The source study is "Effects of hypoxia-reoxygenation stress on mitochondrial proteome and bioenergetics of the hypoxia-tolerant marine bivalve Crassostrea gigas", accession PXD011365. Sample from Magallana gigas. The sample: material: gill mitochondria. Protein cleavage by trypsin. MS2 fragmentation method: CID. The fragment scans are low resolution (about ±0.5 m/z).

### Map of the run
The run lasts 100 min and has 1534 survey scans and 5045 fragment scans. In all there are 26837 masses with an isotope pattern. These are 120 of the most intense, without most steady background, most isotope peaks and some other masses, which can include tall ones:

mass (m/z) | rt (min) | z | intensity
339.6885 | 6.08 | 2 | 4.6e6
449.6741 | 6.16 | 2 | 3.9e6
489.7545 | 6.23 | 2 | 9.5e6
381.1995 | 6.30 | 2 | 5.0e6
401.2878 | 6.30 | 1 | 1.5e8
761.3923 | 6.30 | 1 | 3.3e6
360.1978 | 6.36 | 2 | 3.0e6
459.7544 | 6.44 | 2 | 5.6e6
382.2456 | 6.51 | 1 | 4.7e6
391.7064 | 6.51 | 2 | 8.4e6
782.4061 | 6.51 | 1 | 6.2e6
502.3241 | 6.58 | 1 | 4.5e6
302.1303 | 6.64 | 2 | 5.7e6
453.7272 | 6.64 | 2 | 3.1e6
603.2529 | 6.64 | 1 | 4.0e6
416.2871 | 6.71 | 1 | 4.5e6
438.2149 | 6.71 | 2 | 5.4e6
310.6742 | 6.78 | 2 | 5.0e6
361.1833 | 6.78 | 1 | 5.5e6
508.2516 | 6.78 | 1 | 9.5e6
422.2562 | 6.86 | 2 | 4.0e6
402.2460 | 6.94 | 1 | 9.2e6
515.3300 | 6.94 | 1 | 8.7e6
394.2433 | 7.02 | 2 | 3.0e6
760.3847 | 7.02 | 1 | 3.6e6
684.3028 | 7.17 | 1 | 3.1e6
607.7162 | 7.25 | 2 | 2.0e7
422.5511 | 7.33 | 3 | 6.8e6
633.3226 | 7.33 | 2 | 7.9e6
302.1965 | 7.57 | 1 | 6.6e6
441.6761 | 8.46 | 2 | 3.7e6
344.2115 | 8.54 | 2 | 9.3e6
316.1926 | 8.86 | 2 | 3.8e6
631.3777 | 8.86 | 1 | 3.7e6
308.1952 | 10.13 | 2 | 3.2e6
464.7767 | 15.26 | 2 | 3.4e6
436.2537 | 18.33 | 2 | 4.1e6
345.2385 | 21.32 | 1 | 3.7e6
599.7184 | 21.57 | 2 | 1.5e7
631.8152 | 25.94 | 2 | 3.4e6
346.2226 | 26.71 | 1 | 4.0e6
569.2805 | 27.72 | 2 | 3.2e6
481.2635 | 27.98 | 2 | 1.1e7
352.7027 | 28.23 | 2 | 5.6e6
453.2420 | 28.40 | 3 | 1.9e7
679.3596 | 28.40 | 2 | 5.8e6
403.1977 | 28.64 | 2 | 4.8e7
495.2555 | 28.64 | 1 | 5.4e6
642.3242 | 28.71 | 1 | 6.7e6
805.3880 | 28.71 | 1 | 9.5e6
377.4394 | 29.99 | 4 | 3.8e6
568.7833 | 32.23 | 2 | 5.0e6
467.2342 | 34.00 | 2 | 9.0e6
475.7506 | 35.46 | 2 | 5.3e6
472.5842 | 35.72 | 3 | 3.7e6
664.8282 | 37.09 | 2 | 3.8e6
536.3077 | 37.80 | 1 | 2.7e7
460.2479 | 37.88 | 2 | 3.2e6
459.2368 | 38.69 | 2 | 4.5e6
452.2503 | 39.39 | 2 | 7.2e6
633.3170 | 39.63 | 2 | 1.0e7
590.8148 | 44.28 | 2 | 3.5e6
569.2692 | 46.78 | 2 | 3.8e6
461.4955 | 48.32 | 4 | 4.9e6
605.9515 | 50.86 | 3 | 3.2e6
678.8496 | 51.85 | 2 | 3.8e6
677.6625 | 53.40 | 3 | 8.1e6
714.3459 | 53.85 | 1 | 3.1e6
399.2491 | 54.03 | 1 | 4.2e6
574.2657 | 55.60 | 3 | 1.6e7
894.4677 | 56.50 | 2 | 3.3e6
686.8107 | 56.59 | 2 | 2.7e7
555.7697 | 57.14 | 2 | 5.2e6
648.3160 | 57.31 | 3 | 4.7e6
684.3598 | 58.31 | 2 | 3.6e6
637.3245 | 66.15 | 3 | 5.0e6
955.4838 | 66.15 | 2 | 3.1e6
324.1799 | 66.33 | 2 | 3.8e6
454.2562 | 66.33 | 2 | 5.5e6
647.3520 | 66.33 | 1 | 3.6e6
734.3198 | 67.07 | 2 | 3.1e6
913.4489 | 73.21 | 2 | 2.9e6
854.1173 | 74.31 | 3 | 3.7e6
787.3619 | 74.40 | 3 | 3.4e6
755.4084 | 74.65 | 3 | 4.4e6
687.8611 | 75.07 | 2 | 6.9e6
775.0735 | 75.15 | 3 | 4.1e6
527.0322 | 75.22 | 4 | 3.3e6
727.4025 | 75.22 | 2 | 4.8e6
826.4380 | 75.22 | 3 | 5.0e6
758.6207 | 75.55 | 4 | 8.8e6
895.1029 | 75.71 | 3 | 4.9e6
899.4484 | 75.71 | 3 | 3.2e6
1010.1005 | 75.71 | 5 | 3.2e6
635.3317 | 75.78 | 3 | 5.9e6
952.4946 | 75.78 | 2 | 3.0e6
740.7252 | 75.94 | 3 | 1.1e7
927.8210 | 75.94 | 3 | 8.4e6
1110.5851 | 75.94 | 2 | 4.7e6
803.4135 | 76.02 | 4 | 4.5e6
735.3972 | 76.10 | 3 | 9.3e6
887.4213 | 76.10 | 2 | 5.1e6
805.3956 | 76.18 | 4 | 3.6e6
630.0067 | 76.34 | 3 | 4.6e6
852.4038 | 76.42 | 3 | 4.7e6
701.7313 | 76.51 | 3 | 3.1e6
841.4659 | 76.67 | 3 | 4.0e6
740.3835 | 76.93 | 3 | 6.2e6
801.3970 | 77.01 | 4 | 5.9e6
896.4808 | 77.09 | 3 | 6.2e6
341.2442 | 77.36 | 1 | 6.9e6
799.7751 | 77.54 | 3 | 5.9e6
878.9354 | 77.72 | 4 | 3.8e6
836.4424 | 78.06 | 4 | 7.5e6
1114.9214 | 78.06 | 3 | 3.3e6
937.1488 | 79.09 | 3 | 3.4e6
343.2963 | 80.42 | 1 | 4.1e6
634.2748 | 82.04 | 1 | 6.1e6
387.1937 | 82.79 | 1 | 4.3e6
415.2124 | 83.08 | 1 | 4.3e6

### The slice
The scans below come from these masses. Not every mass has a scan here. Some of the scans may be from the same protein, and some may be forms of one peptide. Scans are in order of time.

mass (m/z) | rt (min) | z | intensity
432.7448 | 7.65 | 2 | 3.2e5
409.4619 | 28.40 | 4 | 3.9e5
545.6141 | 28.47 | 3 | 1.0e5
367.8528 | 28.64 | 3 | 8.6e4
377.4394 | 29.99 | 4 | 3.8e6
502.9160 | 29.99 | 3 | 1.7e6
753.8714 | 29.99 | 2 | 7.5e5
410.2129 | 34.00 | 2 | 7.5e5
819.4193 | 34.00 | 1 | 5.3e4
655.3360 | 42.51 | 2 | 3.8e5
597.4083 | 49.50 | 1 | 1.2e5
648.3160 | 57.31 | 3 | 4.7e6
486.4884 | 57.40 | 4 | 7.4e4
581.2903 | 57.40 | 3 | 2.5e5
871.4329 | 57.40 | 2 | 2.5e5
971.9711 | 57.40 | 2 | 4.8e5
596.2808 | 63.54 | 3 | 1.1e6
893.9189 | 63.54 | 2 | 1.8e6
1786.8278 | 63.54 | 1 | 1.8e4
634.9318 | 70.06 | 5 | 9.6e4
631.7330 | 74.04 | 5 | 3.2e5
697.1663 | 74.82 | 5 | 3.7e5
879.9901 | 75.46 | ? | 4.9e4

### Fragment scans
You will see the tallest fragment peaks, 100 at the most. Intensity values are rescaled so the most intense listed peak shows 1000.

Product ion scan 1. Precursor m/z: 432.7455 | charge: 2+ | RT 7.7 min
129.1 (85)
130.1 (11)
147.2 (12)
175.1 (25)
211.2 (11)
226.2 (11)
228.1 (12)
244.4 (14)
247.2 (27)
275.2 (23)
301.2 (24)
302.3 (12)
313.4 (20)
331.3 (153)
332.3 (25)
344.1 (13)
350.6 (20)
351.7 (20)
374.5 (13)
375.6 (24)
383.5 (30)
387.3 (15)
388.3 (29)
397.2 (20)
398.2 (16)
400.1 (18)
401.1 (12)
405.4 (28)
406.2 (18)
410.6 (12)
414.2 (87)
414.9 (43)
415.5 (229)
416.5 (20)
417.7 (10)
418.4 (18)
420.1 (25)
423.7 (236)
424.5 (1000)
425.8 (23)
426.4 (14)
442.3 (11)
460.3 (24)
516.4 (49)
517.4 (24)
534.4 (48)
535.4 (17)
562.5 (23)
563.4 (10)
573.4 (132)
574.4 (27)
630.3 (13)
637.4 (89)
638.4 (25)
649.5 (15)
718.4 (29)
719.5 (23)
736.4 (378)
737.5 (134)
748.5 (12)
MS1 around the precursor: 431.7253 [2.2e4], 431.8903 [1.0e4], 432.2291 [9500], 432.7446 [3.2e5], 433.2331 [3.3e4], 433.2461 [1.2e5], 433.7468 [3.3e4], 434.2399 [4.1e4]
Top hit: KYLEPSK
Match probability: 99%
Source protein: Uncharacterized protein (A0A8W8IAP3, Magallana gigas)
Fragment assignments: 331.3 y3+; 460.3 y4+; 573.4 y5+; 736.4 y6+; 405.4 b3+; 534.4 b4+; 129.1 y1-H2O+; 275.2 b2-NH3+; 388.3 b3-NH3+; 516.4 b4-H2O+; 423.7 p-H2O++; 535.4 b4+ iso1; 574.4 y5+ iso1; 737.5 y6+ iso1

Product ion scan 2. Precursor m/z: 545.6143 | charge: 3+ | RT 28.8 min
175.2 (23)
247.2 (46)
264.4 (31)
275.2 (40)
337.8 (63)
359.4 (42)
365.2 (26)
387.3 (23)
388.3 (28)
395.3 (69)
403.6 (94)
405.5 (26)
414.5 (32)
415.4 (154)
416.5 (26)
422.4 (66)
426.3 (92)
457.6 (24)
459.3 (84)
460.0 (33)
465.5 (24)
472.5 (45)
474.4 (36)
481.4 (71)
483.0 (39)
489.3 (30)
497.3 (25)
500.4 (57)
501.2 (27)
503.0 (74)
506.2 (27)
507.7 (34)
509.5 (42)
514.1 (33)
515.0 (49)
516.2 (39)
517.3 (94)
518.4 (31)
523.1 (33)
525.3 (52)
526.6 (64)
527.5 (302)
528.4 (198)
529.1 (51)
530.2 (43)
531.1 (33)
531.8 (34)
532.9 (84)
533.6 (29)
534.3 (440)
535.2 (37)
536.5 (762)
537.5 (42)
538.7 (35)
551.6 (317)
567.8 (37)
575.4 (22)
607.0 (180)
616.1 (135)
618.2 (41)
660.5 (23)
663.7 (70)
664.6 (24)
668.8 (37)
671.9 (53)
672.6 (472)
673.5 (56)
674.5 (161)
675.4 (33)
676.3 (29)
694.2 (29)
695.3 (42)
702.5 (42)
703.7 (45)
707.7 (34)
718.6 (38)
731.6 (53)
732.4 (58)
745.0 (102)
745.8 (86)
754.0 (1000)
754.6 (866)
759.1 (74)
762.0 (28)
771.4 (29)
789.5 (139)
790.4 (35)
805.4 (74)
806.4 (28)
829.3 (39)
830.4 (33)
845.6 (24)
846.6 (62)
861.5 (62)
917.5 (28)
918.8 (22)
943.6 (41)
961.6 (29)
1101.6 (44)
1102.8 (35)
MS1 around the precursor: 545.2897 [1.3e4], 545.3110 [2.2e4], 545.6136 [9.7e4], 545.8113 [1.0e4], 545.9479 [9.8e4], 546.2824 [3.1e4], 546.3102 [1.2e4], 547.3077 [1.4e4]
Top hit: KYLEPSKDFTHNR
Match probability: 99%
Source protein: Uncharacterized protein (A0A8W8IAP3, Magallana gigas)
Fragment assignments: 175.2 y1+; 426.3 y3+; 527.5 y4+; 674.5 y5+; 789.5 y6+; 917.5 y7+; 459.3 y7++; 1101.6 y9+; 551.6 y9++; 616.1 y10++; 672.6 y11++; 754.0 y12++; 534.3 b4+; 718.6 b6+; 846.6 b7+; 961.6 b8+; 607.0 y10-H2O++; 745.0 y12-H2O++; 517.3 b4-NH3+; 518.4 b4-NH3+ iso1; 535.2 b4+ iso1; 675.4 y5+ iso1; 790.4 y6+ iso1

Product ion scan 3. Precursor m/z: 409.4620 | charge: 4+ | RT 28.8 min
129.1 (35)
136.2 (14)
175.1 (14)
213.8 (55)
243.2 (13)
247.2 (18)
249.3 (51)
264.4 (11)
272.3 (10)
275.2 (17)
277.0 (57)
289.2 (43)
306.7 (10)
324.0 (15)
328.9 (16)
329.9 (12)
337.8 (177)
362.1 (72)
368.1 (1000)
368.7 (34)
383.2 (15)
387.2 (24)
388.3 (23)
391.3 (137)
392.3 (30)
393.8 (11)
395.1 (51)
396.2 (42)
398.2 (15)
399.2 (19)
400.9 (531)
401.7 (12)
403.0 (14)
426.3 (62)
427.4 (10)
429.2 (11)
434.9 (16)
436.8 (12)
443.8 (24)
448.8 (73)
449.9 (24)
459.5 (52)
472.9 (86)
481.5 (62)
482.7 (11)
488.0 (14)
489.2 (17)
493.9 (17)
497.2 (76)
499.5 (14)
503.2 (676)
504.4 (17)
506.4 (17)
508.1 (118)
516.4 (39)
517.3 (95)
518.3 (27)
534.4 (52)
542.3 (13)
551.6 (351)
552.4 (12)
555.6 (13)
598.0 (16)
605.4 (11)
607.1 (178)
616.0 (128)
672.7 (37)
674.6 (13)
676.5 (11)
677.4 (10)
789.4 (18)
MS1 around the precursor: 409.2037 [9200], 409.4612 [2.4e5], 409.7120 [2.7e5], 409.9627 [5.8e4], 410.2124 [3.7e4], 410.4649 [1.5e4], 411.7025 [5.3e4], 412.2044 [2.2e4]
The same neutral mass as scan 2, at another charge and at about the same time. Recurring here: scan 2's b4+, y3+, y7++, y9++, y10++ and y11++.
Top hit: KYLEPSKDFTHNR
Match probability: 99%
Source protein: Uncharacterized protein (A0A8W8IAP3, Magallana gigas)
Fragment assignments: 289.2 y2+; 426.3 y3+; 213.8 y3++; 337.8 y5++; 459.5 y7++; 551.6 y9++; 368.1 y9+++; 616.0 y10++; 672.7 y11++; 534.4 b4+; 481.5 b8++; 607.1 y10-H2O++; 516.4 b4-H2O+; 517.3 b4-NH3+; 503.2 y8++ or y12+++; 427.4 y3+ iso1; 518.3 b4-NH3+ iso1

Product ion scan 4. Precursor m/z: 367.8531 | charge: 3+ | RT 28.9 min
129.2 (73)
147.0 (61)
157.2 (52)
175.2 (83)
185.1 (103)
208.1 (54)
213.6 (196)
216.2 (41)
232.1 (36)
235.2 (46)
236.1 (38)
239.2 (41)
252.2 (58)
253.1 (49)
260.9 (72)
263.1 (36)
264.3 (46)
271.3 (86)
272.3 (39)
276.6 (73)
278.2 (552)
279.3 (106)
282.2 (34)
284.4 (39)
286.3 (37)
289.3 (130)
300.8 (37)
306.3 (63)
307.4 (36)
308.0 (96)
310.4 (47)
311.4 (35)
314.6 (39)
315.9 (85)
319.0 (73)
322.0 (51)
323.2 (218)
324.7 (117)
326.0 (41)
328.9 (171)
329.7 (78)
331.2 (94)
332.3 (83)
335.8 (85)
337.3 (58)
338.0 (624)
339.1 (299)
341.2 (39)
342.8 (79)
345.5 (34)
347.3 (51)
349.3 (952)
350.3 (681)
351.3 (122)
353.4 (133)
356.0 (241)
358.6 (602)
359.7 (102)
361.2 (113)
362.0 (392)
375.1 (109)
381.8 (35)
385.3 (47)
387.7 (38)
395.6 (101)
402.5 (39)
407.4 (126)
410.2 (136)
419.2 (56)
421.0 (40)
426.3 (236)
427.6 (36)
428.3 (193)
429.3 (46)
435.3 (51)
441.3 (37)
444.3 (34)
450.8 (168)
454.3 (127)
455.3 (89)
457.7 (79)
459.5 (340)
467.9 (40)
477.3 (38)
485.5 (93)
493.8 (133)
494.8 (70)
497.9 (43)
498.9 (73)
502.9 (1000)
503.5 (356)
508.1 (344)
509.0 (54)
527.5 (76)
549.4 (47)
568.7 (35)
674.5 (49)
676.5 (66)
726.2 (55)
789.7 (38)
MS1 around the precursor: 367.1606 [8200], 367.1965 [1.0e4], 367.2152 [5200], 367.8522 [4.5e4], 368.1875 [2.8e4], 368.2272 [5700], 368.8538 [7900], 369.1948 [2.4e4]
Relative to scan 3, this peptide measures about 533.28 Da lighter. Shared peaks include that scan's y2+, y3+, y5++ and y7++.
Top hit: PSKDFTHNR
Match probability: 99%
Source protein: Uncharacterized protein (A0A8W8IAP3, Magallana gigas)
Fragment assignments: 175.2 y1+; 289.3 y2+; 426.3 y3+; 674.5 y5+; 338.0 y5++; 395.6 y6++; 459.5 y7++; 502.9 y8++; 335.8 y8+++; 185.1 b2+; 428.3 b4+; 676.5 b6+; 407.4 b7++; 271.3 y2-H2O+; 362.0 p-H2O+++; 429.3 b4+ iso1

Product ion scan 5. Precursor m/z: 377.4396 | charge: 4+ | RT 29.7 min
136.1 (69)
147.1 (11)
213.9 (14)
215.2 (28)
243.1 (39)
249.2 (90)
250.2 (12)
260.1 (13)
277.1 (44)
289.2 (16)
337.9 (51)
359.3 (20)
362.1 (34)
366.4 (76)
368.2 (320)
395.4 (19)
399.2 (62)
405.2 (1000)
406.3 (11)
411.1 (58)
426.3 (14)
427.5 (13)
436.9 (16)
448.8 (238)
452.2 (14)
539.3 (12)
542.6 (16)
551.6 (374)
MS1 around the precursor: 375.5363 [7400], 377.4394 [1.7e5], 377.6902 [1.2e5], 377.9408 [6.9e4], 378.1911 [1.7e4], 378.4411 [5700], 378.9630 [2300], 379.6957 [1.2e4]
Relative to scan 3, this peptide measures about 128.09 Da lighter. Shared peaks include that scan's y5++, y9++ and y9+++.
Top hit: YLEPSKDFTHNR
Match probability: 99%
Source protein: Uncharacterized protein (A0A8W8IAP3, Magallana gigas)
Fragment assignments: 337.9 y5++; 551.6 y9++; 368.2 y9+++; 411.1 y10+++; 448.8 y11+++; 277.1 b2+; 249.2 a2+

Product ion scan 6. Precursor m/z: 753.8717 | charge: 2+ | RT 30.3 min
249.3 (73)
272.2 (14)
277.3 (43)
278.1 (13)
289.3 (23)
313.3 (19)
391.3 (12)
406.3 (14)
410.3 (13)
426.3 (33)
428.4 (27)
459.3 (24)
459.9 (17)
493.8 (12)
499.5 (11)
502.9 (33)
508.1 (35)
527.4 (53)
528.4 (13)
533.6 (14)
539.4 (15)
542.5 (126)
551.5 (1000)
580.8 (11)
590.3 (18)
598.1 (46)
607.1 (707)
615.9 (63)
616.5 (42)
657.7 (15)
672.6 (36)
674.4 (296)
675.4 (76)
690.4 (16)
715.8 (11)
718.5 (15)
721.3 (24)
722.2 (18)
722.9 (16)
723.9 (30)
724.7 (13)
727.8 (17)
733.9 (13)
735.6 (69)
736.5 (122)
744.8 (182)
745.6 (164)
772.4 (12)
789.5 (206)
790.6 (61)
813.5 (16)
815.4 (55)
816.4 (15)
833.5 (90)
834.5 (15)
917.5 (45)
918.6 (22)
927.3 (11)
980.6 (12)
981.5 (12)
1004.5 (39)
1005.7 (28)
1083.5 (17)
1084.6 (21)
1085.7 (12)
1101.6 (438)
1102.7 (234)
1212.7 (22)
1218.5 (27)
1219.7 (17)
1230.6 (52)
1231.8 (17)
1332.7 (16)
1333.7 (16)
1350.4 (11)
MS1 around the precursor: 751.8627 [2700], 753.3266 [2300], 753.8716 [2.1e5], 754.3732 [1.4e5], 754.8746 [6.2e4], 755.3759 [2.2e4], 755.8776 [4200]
Against scan 3, the neutral mass is about 128.09 Da lighter. The peaks in common include that scan's y2+, y3+, y7++, y9++, y10++ and y11++.
Top hit: YLEPSKDFTHNR
Match probability: 99%
Source protein: Uncharacterized protein (A0A8W8IAP3, Magallana gigas)
Fragment assignments: 289.3 y2+; 426.3 y3+; 527.4 y4+; 674.4 y5+; 789.5 y6+; 917.5 y7+; 459.3 y7++; 1004.5 y8+; 502.9 y8++; 1101.6 y9+; 551.5 y9++; 1230.6 y10+; 615.9 y10++; 672.6 y11++; 277.3 b2+; 833.5 b7+; 1218.5 b10+; 1084.6 y9-NH3+; 542.5 y9-H2O++; 1212.7 y10-H2O+; 607.1 y10-H2O++; 815.4 b7-H2O+; 249.3 a2+; 744.8 p-H2O++; 528.4 y4+ iso1; 675.4 y5+ iso1; 790.6 y6+ iso1; 834.5 b7+ iso1; 918.6 y7+ iso1; 1085.7 y9-NH3+ iso1; 1102.7 y9+ iso1; 1219.7 b10+ iso1; 1231.8 y10+ iso1

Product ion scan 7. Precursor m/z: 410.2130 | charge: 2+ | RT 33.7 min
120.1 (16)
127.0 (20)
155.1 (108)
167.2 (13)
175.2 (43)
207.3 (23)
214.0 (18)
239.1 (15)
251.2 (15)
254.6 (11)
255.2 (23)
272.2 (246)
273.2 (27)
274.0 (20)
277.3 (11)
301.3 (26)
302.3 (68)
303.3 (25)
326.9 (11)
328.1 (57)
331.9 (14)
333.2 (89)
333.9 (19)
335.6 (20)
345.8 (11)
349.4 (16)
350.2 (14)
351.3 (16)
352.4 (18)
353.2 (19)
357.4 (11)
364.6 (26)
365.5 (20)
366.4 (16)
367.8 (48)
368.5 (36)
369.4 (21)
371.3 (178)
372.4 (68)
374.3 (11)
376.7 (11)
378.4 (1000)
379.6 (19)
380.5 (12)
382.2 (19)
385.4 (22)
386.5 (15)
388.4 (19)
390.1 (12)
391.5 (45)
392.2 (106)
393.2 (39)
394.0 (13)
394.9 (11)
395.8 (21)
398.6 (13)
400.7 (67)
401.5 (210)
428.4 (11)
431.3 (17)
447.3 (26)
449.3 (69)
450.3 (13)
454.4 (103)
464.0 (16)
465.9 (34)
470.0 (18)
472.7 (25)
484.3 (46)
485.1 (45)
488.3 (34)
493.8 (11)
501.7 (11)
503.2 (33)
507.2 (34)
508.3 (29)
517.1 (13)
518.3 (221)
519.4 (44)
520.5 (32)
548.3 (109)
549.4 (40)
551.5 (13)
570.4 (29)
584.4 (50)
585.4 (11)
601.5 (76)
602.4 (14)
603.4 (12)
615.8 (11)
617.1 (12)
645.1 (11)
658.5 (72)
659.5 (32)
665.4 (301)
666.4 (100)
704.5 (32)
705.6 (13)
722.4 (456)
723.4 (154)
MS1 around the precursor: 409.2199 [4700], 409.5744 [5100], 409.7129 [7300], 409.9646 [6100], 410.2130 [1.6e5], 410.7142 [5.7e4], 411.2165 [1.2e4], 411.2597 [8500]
Top hit: PGFM[Oxidation]VPR
Match probability: 99%
Source protein: Uncharacterized protein (A0A8W8IAP3, Magallana gigas)
Fragment assignments: 175.2 y1+; 272.2 y2+; 371.3 y3+; 518.3 y4+; 665.4 y5+; 333.2 y5++; 722.4 y6+; 155.1 b2+; 302.3 b3+; 449.3 b4+; 548.3 b5+; 255.2 y2-NH3+; 401.5 p-H2O++; 450.3 b4+ iso1; 519.4 y4+ iso1; 549.4 b5+ iso1; 666.4 y5+ iso1; 723.4 y6+ iso1

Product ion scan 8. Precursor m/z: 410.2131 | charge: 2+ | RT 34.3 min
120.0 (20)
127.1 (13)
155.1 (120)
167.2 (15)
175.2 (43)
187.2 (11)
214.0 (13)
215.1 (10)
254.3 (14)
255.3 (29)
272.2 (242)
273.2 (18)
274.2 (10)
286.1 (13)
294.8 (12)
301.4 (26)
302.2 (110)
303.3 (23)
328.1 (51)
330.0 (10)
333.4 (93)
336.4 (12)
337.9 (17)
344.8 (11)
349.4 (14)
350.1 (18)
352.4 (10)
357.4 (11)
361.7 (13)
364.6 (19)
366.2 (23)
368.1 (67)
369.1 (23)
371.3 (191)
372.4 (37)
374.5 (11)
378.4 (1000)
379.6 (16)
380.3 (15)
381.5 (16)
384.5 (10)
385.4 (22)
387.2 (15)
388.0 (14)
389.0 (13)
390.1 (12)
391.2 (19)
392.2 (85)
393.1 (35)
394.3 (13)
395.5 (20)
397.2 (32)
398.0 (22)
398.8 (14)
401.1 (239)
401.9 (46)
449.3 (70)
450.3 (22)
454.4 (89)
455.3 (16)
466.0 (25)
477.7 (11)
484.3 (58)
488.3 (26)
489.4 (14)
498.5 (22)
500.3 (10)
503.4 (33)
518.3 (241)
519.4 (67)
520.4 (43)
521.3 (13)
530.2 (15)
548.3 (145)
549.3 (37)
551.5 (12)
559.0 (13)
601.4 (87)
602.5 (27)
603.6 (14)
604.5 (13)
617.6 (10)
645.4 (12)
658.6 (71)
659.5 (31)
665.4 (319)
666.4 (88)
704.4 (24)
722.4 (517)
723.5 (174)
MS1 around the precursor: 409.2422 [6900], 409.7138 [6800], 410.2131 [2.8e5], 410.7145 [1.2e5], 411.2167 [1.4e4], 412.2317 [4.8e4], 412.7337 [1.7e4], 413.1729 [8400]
Same precursor as scan 7. Recurring here: scan 7's b5+, y1+, y2+, y3+, y4+, y5+, y5++ and y6+.
Top hit: PGFM[Oxidation]VPR
Match probability: 99%
Source protein: Uncharacterized protein (A0A8W8IAP3, Magallana gigas)
Fragment assignments: 175.2 y1+; 272.2 y2+; 371.3 y3+; 518.3 y4+; 665.4 y5+; 333.4 y5++; 722.4 y6+; 155.1 b2+; 302.2 b3+; 449.3 b4+; 548.3 b5+; 255.3 y2-NH3+; 704.4 y6-H2O+; 401.1 p-H2O++; 372.4 y3+ iso1; 450.3 b4+ iso1; 519.4 y4+ iso1; 549.3 b5+ iso1; 666.4 y5+ iso1; 723.5 y6+ iso1

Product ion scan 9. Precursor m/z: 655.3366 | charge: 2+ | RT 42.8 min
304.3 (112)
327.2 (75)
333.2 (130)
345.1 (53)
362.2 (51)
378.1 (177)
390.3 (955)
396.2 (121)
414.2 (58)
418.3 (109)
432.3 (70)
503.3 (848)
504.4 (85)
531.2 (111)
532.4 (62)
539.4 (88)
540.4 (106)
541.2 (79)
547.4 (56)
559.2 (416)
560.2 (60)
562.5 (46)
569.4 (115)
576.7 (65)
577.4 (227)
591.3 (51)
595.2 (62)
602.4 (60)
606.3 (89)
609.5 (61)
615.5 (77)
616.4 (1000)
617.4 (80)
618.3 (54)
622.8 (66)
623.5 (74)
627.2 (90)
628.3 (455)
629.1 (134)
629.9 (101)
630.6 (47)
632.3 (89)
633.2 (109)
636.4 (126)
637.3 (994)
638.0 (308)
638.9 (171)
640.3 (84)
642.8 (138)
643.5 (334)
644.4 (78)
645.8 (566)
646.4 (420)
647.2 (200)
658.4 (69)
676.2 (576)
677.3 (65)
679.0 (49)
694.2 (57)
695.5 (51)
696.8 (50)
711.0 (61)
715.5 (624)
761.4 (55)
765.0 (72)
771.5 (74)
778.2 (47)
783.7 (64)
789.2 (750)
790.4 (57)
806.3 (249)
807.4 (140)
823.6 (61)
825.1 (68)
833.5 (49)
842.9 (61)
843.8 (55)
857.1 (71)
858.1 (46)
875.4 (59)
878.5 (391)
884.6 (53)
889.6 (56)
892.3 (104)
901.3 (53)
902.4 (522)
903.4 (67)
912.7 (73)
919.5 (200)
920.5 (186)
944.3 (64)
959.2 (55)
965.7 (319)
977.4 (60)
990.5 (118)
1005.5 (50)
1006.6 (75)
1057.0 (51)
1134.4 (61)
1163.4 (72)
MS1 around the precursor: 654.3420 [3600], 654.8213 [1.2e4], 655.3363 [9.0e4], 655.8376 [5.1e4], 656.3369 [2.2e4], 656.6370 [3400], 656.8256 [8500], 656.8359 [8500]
Top hit: EGGTSYVIIGGEK
Match probability: 99%
Source protein: Uncharacterized protein (CGI_10013679, K1Q8X1, Magallana gigas)
Fragment assignments: 333.2 y3+; 390.3 y4+; 503.3 y5+; 616.4 y6+; 715.5 y7+; 878.5 y8+; 965.7 y9+; 345.1 b4+; 432.3 b5+; 595.2 b6+; 920.5 b9+; 327.2 b4-H2O+; 414.2 b5-H2O+; 1006.6 a11+; 646.4 p-H2O++; 504.4 y5+ iso1; 617.4 y6+ iso1

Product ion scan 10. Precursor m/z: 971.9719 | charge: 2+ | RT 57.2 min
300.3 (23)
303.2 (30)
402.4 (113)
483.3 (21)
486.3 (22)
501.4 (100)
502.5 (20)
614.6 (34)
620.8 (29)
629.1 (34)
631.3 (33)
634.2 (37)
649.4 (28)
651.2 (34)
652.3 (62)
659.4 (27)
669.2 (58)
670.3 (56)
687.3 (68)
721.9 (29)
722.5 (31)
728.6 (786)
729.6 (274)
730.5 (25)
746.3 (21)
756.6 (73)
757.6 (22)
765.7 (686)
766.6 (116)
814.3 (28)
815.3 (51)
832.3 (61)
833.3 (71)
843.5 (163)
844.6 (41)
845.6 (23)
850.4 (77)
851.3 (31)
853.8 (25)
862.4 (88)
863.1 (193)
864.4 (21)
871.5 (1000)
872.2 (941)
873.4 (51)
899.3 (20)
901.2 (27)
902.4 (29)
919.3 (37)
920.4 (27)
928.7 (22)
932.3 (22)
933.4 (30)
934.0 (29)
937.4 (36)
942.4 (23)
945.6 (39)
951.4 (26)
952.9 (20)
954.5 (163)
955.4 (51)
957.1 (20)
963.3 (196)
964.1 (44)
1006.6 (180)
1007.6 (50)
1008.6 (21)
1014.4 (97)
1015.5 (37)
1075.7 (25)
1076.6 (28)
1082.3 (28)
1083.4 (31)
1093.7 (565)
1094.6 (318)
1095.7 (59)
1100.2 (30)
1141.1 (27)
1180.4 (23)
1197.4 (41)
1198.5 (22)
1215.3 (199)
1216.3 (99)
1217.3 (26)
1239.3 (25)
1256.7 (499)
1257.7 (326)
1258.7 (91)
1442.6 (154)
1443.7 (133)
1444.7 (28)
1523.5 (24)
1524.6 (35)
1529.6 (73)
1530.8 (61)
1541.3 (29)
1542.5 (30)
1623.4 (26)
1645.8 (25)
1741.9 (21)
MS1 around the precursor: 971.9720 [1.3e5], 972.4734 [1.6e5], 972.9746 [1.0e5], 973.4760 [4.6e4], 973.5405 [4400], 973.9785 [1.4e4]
Top hit: SNPDSWYSYDNLVVKR
Match probability: 99%
Source protein: Uncharacterized protein (A0A8W8IAP3, Magallana gigas)
Fragment assignments: 303.2 y2+; 402.4 y3+; 501.4 y4+; 614.6 y5+; 728.6 y6+; 843.5 y7+; 1006.6 y8+; 1093.7 y9+; 1256.7 y10+; 765.7 y12++; 1741.9 y14+; 871.5 y14++; 687.3 b6+; 850.4 b7+; 937.4 b8+; 1442.6 b12+; 1075.7 y9-H2O+; 1076.6 y9-NH3+; 862.4 y14-H2O++; 669.2 b6-H2O+; 833.3 b7-NH3+; 1083.4 b9-NH3+; 659.4 a6+; 963.3 p-H2O++; 502.5 y4+ iso1; 729.6 y6+ iso1; 844.6 y7+ iso1; 851.3 b7+ iso1; 1007.6 y8+ iso1; 1094.6 y9+ iso1; 1257.7 y10+ iso1; 1443.7 b12+ iso1

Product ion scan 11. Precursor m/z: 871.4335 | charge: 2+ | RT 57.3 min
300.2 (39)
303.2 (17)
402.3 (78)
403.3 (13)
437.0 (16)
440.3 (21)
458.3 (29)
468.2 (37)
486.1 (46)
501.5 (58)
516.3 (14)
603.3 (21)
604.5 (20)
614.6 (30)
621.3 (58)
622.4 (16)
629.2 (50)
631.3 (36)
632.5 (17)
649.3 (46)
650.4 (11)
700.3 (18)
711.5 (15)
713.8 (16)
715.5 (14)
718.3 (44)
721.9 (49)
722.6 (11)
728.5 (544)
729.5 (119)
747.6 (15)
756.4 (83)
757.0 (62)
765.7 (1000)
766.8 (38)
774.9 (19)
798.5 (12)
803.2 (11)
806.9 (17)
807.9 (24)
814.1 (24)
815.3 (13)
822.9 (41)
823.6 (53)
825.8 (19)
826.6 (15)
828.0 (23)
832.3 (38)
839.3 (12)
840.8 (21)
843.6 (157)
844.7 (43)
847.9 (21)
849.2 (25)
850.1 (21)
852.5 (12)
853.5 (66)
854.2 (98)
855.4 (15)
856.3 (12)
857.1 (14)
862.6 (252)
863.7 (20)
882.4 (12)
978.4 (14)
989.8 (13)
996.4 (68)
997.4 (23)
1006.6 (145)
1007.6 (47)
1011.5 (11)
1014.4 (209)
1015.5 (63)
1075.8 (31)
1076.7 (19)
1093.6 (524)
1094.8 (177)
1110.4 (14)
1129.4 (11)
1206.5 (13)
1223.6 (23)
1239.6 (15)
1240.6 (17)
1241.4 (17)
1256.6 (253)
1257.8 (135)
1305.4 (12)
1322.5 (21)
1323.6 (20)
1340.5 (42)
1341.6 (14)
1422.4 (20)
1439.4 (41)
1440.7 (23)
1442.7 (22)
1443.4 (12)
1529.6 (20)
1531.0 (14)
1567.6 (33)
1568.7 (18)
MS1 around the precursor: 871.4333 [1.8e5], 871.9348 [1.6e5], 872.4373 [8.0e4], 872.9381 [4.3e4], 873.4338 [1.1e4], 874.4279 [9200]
Relative to scan 10, the neutral mass is about 201.08 Da lighter. The two peak together, so the shorter may have broken off the longer in the ion source. The peaks in common include that scan's y4+, y5+, y6+, y7+, y8+, y9+, y10+ and y12++. Shifted by that mass: that scan's b6+ to 486.1 (b4+ here), b7+ to 649.3 (b5+ here).
Top hit: PDSWYSYDNLVVKR
Match probability: 99%
Source protein: Uncharacterized protein (A0A8W8IAP3, Magallana gigas)
Fragment assignments: 402.3 y3+; 501.5 y4+; 614.6 y5+; 728.5 y6+; 843.6 y7+; 1006.6 y8+; 1093.6 y9+; 1256.6 y10+; 1442.7 y11+; 721.9 y11++; 765.7 y12++; 822.9 y13++; 300.2 b3+; 486.1 b4+; 649.3 b5+; 1014.4 b8+; 1340.5 b11+; 756.4 y12-H2O++; 468.2 b4-H2O+; 631.3 b5-H2O+; 718.3 b6-H2O+; 996.4 b8-H2O+; 1223.6 b10-H2O+; 458.3 a4+; 621.3 a5+; 862.6 p-H2O++; 403.3 y3+ iso1; 650.4 b5+ iso1; 729.5 y6+ iso1; 844.7 y7+ iso1; 1007.6 y8+ iso1; 1015.5 b8+ iso1; 1094.8 y9+ iso1; 1257.8 y10+ iso1; 1341.6 b11+ iso1

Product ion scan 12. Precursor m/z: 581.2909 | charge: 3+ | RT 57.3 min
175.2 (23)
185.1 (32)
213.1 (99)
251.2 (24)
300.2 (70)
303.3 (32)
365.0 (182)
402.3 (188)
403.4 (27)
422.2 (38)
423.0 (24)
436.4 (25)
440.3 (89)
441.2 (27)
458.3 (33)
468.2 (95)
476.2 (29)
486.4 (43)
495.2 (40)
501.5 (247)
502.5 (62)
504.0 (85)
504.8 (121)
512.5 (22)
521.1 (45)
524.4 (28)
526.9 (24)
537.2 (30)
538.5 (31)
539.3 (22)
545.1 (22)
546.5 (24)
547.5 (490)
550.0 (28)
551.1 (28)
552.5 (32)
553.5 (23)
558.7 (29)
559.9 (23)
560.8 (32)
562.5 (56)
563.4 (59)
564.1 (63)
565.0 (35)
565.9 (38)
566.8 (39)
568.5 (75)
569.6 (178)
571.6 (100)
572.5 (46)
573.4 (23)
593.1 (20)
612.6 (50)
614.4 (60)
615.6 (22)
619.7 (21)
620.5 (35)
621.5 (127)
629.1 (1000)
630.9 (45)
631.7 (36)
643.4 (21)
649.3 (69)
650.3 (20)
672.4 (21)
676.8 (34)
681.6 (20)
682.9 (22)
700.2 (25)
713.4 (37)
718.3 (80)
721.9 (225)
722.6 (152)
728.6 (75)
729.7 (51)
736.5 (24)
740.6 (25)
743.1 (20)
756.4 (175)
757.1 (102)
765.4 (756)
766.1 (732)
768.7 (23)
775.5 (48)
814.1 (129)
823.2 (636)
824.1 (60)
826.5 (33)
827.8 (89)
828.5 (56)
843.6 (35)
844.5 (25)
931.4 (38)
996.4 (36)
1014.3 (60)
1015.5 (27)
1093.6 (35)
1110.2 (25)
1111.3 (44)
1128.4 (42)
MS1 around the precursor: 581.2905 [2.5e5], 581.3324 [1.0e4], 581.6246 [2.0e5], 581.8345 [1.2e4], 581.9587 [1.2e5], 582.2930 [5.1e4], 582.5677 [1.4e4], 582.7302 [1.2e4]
Same neutral mass as scan 11, at another charge and at about the same time. Recurring here: scan 11's y4+, y5+, y6+, y7+, y9+, y11++, y12++ and y13++.
Top hit: PDSWYSYDNLVVKR
Match probability: 99%
Source protein: Uncharacterized protein (A0A8W8IAP3, Magallana gigas)
Fragment assignments: 175.2 y1+; 303.3 y2+; 402.3 y3+; 501.5 y4+; 614.4 y5+; 728.6 y6+; 365.0 y6++; 843.6 y7+; 504.0 y8++; 1093.6 y9+; 547.5 y9++; 629.1 y10++; 721.9 y11++; 765.4 y12++; 823.2 y13++; 213.1 b2+; 300.2 b3+; 486.4 b4+; 649.3 b5+; 1014.3 b8+; 1128.4 b9+; 621.5 b10++; 756.4 y12-H2O++; 504.8 y12-H2O+++; 814.1 y13-H2O++; 468.2 b4-H2O+; 185.1 a2+; 403.4 y3+ iso1; 502.5 y4+ iso1; 615.6 y5+ iso1; 650.3 b5+ iso1; 844.5 y7+ iso1; 1015.5 b8+ iso1

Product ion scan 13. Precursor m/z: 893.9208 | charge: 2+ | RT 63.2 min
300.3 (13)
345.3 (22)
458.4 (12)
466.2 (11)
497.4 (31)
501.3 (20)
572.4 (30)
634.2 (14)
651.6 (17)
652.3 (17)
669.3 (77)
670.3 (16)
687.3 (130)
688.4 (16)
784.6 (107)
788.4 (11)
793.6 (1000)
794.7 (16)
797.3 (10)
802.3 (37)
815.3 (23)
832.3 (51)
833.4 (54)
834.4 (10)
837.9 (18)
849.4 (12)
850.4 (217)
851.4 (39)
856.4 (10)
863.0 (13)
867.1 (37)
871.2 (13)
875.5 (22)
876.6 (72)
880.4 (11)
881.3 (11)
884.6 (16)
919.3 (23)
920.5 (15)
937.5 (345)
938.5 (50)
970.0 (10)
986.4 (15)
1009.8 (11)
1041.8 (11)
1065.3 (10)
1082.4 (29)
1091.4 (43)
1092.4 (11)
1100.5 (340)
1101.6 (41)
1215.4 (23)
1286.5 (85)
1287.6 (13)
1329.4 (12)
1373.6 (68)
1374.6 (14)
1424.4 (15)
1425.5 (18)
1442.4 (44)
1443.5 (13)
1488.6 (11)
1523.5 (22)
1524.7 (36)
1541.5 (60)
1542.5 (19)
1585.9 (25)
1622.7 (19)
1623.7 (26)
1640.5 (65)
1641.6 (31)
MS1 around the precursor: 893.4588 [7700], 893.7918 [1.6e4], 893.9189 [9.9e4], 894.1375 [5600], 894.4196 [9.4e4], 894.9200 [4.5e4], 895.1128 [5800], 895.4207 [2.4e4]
Relative to scan 10, the neutral mass is about 156.10 Da lighter. The peaks in common include scan 10's b12+. Moved by the same mass: that scan's y4+ to 345.3 (y3+ here), y6+ to 572.4 (y5+ here), y9+ to 937.5 (y8+ here), y10+ to 1100.5 (y9+ here), y14+ to 1585.9 (y13+ here).
Top hit: SNPDSWYSYDNLVVK
Match probability: 99%
Source protein: Uncharacterized protein (A0A8W8IAP3, Magallana gigas)
Fragment assignments: 345.3 y3+; 572.4 y5+; 937.5 y8+; 1100.5 y9+; 1286.5 y10+; 1373.6 y11+; 1585.9 y13+; 793.6 y13++; 501.3 b5+; 1215.4 b10+; 1442.4 b12+; 1541.5 b13+; 1640.5 b14+; 784.6 y13-H2O++; 1523.5 b13-H2O+; 1524.7 b13-NH3+; 1623.7 b14-NH3+; 687.3 y6+ or b6+; 850.4 y7+ or b7+; 938.5 y8+ iso1; 1101.6 y9+ iso1; 1287.6 y10+ iso1; 1374.6 y11+ iso1; 1443.5 b12+ iso1; 1542.5 b13+ iso1; 1641.6 b14+ iso1

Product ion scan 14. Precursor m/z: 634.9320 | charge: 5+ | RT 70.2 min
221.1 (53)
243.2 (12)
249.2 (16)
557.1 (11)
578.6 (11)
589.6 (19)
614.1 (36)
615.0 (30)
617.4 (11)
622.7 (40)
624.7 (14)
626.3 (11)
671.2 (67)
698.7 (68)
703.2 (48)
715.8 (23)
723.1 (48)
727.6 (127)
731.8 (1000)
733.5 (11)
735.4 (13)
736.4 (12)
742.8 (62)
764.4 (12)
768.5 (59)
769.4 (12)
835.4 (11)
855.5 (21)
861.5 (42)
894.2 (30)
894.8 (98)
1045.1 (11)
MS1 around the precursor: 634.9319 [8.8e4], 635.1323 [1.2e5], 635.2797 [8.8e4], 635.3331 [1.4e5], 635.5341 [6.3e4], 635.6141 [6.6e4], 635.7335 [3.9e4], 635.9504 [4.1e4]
Top hit: TFNQVEVKPEM[Oxidation]IGHYLGEFSITYKPVK
Match probability: 60%
Source protein: 40S ribosomal protein S15 (CGI_10021692, K1Q2Y1, Magallana gigas), if the peptide is right
Fragment assignments: 894.2 y23+++; 221.1 a2+

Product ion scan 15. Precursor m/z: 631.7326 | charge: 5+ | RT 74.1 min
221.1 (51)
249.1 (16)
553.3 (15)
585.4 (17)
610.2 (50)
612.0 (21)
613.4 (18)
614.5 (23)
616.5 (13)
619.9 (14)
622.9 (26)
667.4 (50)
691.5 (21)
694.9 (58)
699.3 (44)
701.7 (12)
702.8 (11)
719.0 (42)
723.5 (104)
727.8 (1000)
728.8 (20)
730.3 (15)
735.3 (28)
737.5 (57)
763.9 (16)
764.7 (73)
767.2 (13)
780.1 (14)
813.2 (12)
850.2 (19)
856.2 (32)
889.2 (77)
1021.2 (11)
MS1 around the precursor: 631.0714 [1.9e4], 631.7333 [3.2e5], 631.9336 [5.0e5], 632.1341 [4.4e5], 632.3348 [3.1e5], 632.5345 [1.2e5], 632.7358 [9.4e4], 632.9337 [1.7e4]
Top hit: TFNQVEVKPEMIGHYLGEFSITYKPVK
Match probability: 90%
Source protein: 40S ribosomal protein S15 (CGI_10021692, K1Q2Y1, Magallana gigas)
Fragment assignments: 735.3 y6+; 737.5 b13++; 221.1 a2+

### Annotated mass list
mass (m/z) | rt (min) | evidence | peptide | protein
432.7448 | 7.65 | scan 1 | KYLEPSK | Uncharacterized protein (A0A8W8IAP3)
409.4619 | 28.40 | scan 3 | KYLEPSKDFTHNR | Uncharacterized protein (A0A8W8IAP3)
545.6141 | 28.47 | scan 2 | KYLEPSKDFTHNR | Uncharacterized protein (A0A8W8IAP3)
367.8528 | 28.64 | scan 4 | PSKDFTHNR | Uncharacterized protein (A0A8W8IAP3)
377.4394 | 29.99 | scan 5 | YLEPSKDFTHNR | Uncharacterized protein (A0A8W8IAP3)
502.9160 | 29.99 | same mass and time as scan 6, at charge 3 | YLEPSKDFTHNR | Uncharacterized protein (A0A8W8IAP3)
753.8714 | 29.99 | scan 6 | YLEPSKDFTHNR | Uncharacterized protein (A0A8W8IAP3)
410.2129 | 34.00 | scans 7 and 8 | PGFM[Oxidation]VPR | Uncharacterized protein (A0A8W8IAP3)
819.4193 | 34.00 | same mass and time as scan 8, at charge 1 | PGFM[Oxidation]VPR | Uncharacterized protein (A0A8W8IAP3)
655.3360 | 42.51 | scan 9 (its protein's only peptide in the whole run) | EGGTSYVIIGGEK | Uncharacterized protein (K1Q8X1) (rests on one peptide)
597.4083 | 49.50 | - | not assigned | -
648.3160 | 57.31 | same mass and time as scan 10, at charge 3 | SNPDSWYSYDNLVVKR | Uncharacterized protein (A0A8W8IAP3)
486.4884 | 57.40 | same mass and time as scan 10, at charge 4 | SNPDSWYSYDNLVVKR | Uncharacterized protein (A0A8W8IAP3)
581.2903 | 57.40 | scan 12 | PDSWYSYDNLVVKR | Uncharacterized protein (A0A8W8IAP3)
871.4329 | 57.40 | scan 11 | PDSWYSYDNLVVKR | Uncharacterized protein (A0A8W8IAP3)
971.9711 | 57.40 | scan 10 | SNPDSWYSYDNLVVKR | Uncharacterized protein (A0A8W8IAP3)
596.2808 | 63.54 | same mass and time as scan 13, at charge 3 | SNPDSWYSYDNLVVK | Uncharacterized protein (A0A8W8IAP3)
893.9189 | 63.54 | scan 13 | SNPDSWYSYDNLVVK | Uncharacterized protein (A0A8W8IAP3)
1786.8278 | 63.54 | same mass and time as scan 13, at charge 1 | SNPDSWYSYDNLVVK | Uncharacterized protein (A0A8W8IAP3)
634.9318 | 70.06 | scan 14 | TFNQVEVKPEM[Oxidation]IGHYLGEFSITYKPVK (uncertain) | 40S ribosomal protein S15 (K1Q2Y1), if the peptide is right
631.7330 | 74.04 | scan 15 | TFNQVEVKPEMIGHYLGEFSITYKPVK | 40S ribosomal protein S15 (K1Q2Y1)
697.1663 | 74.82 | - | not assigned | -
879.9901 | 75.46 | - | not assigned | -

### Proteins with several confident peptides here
- Scans 1, 2, 3, 4, 5, 6, 7, 8, 10, 11, 12 and 13: 8 peptides of Uncharacterized protein (A0A8W8IAP3, Magallana gigas). These scans cover residues 27-49 and 52-64 of its 100 residues.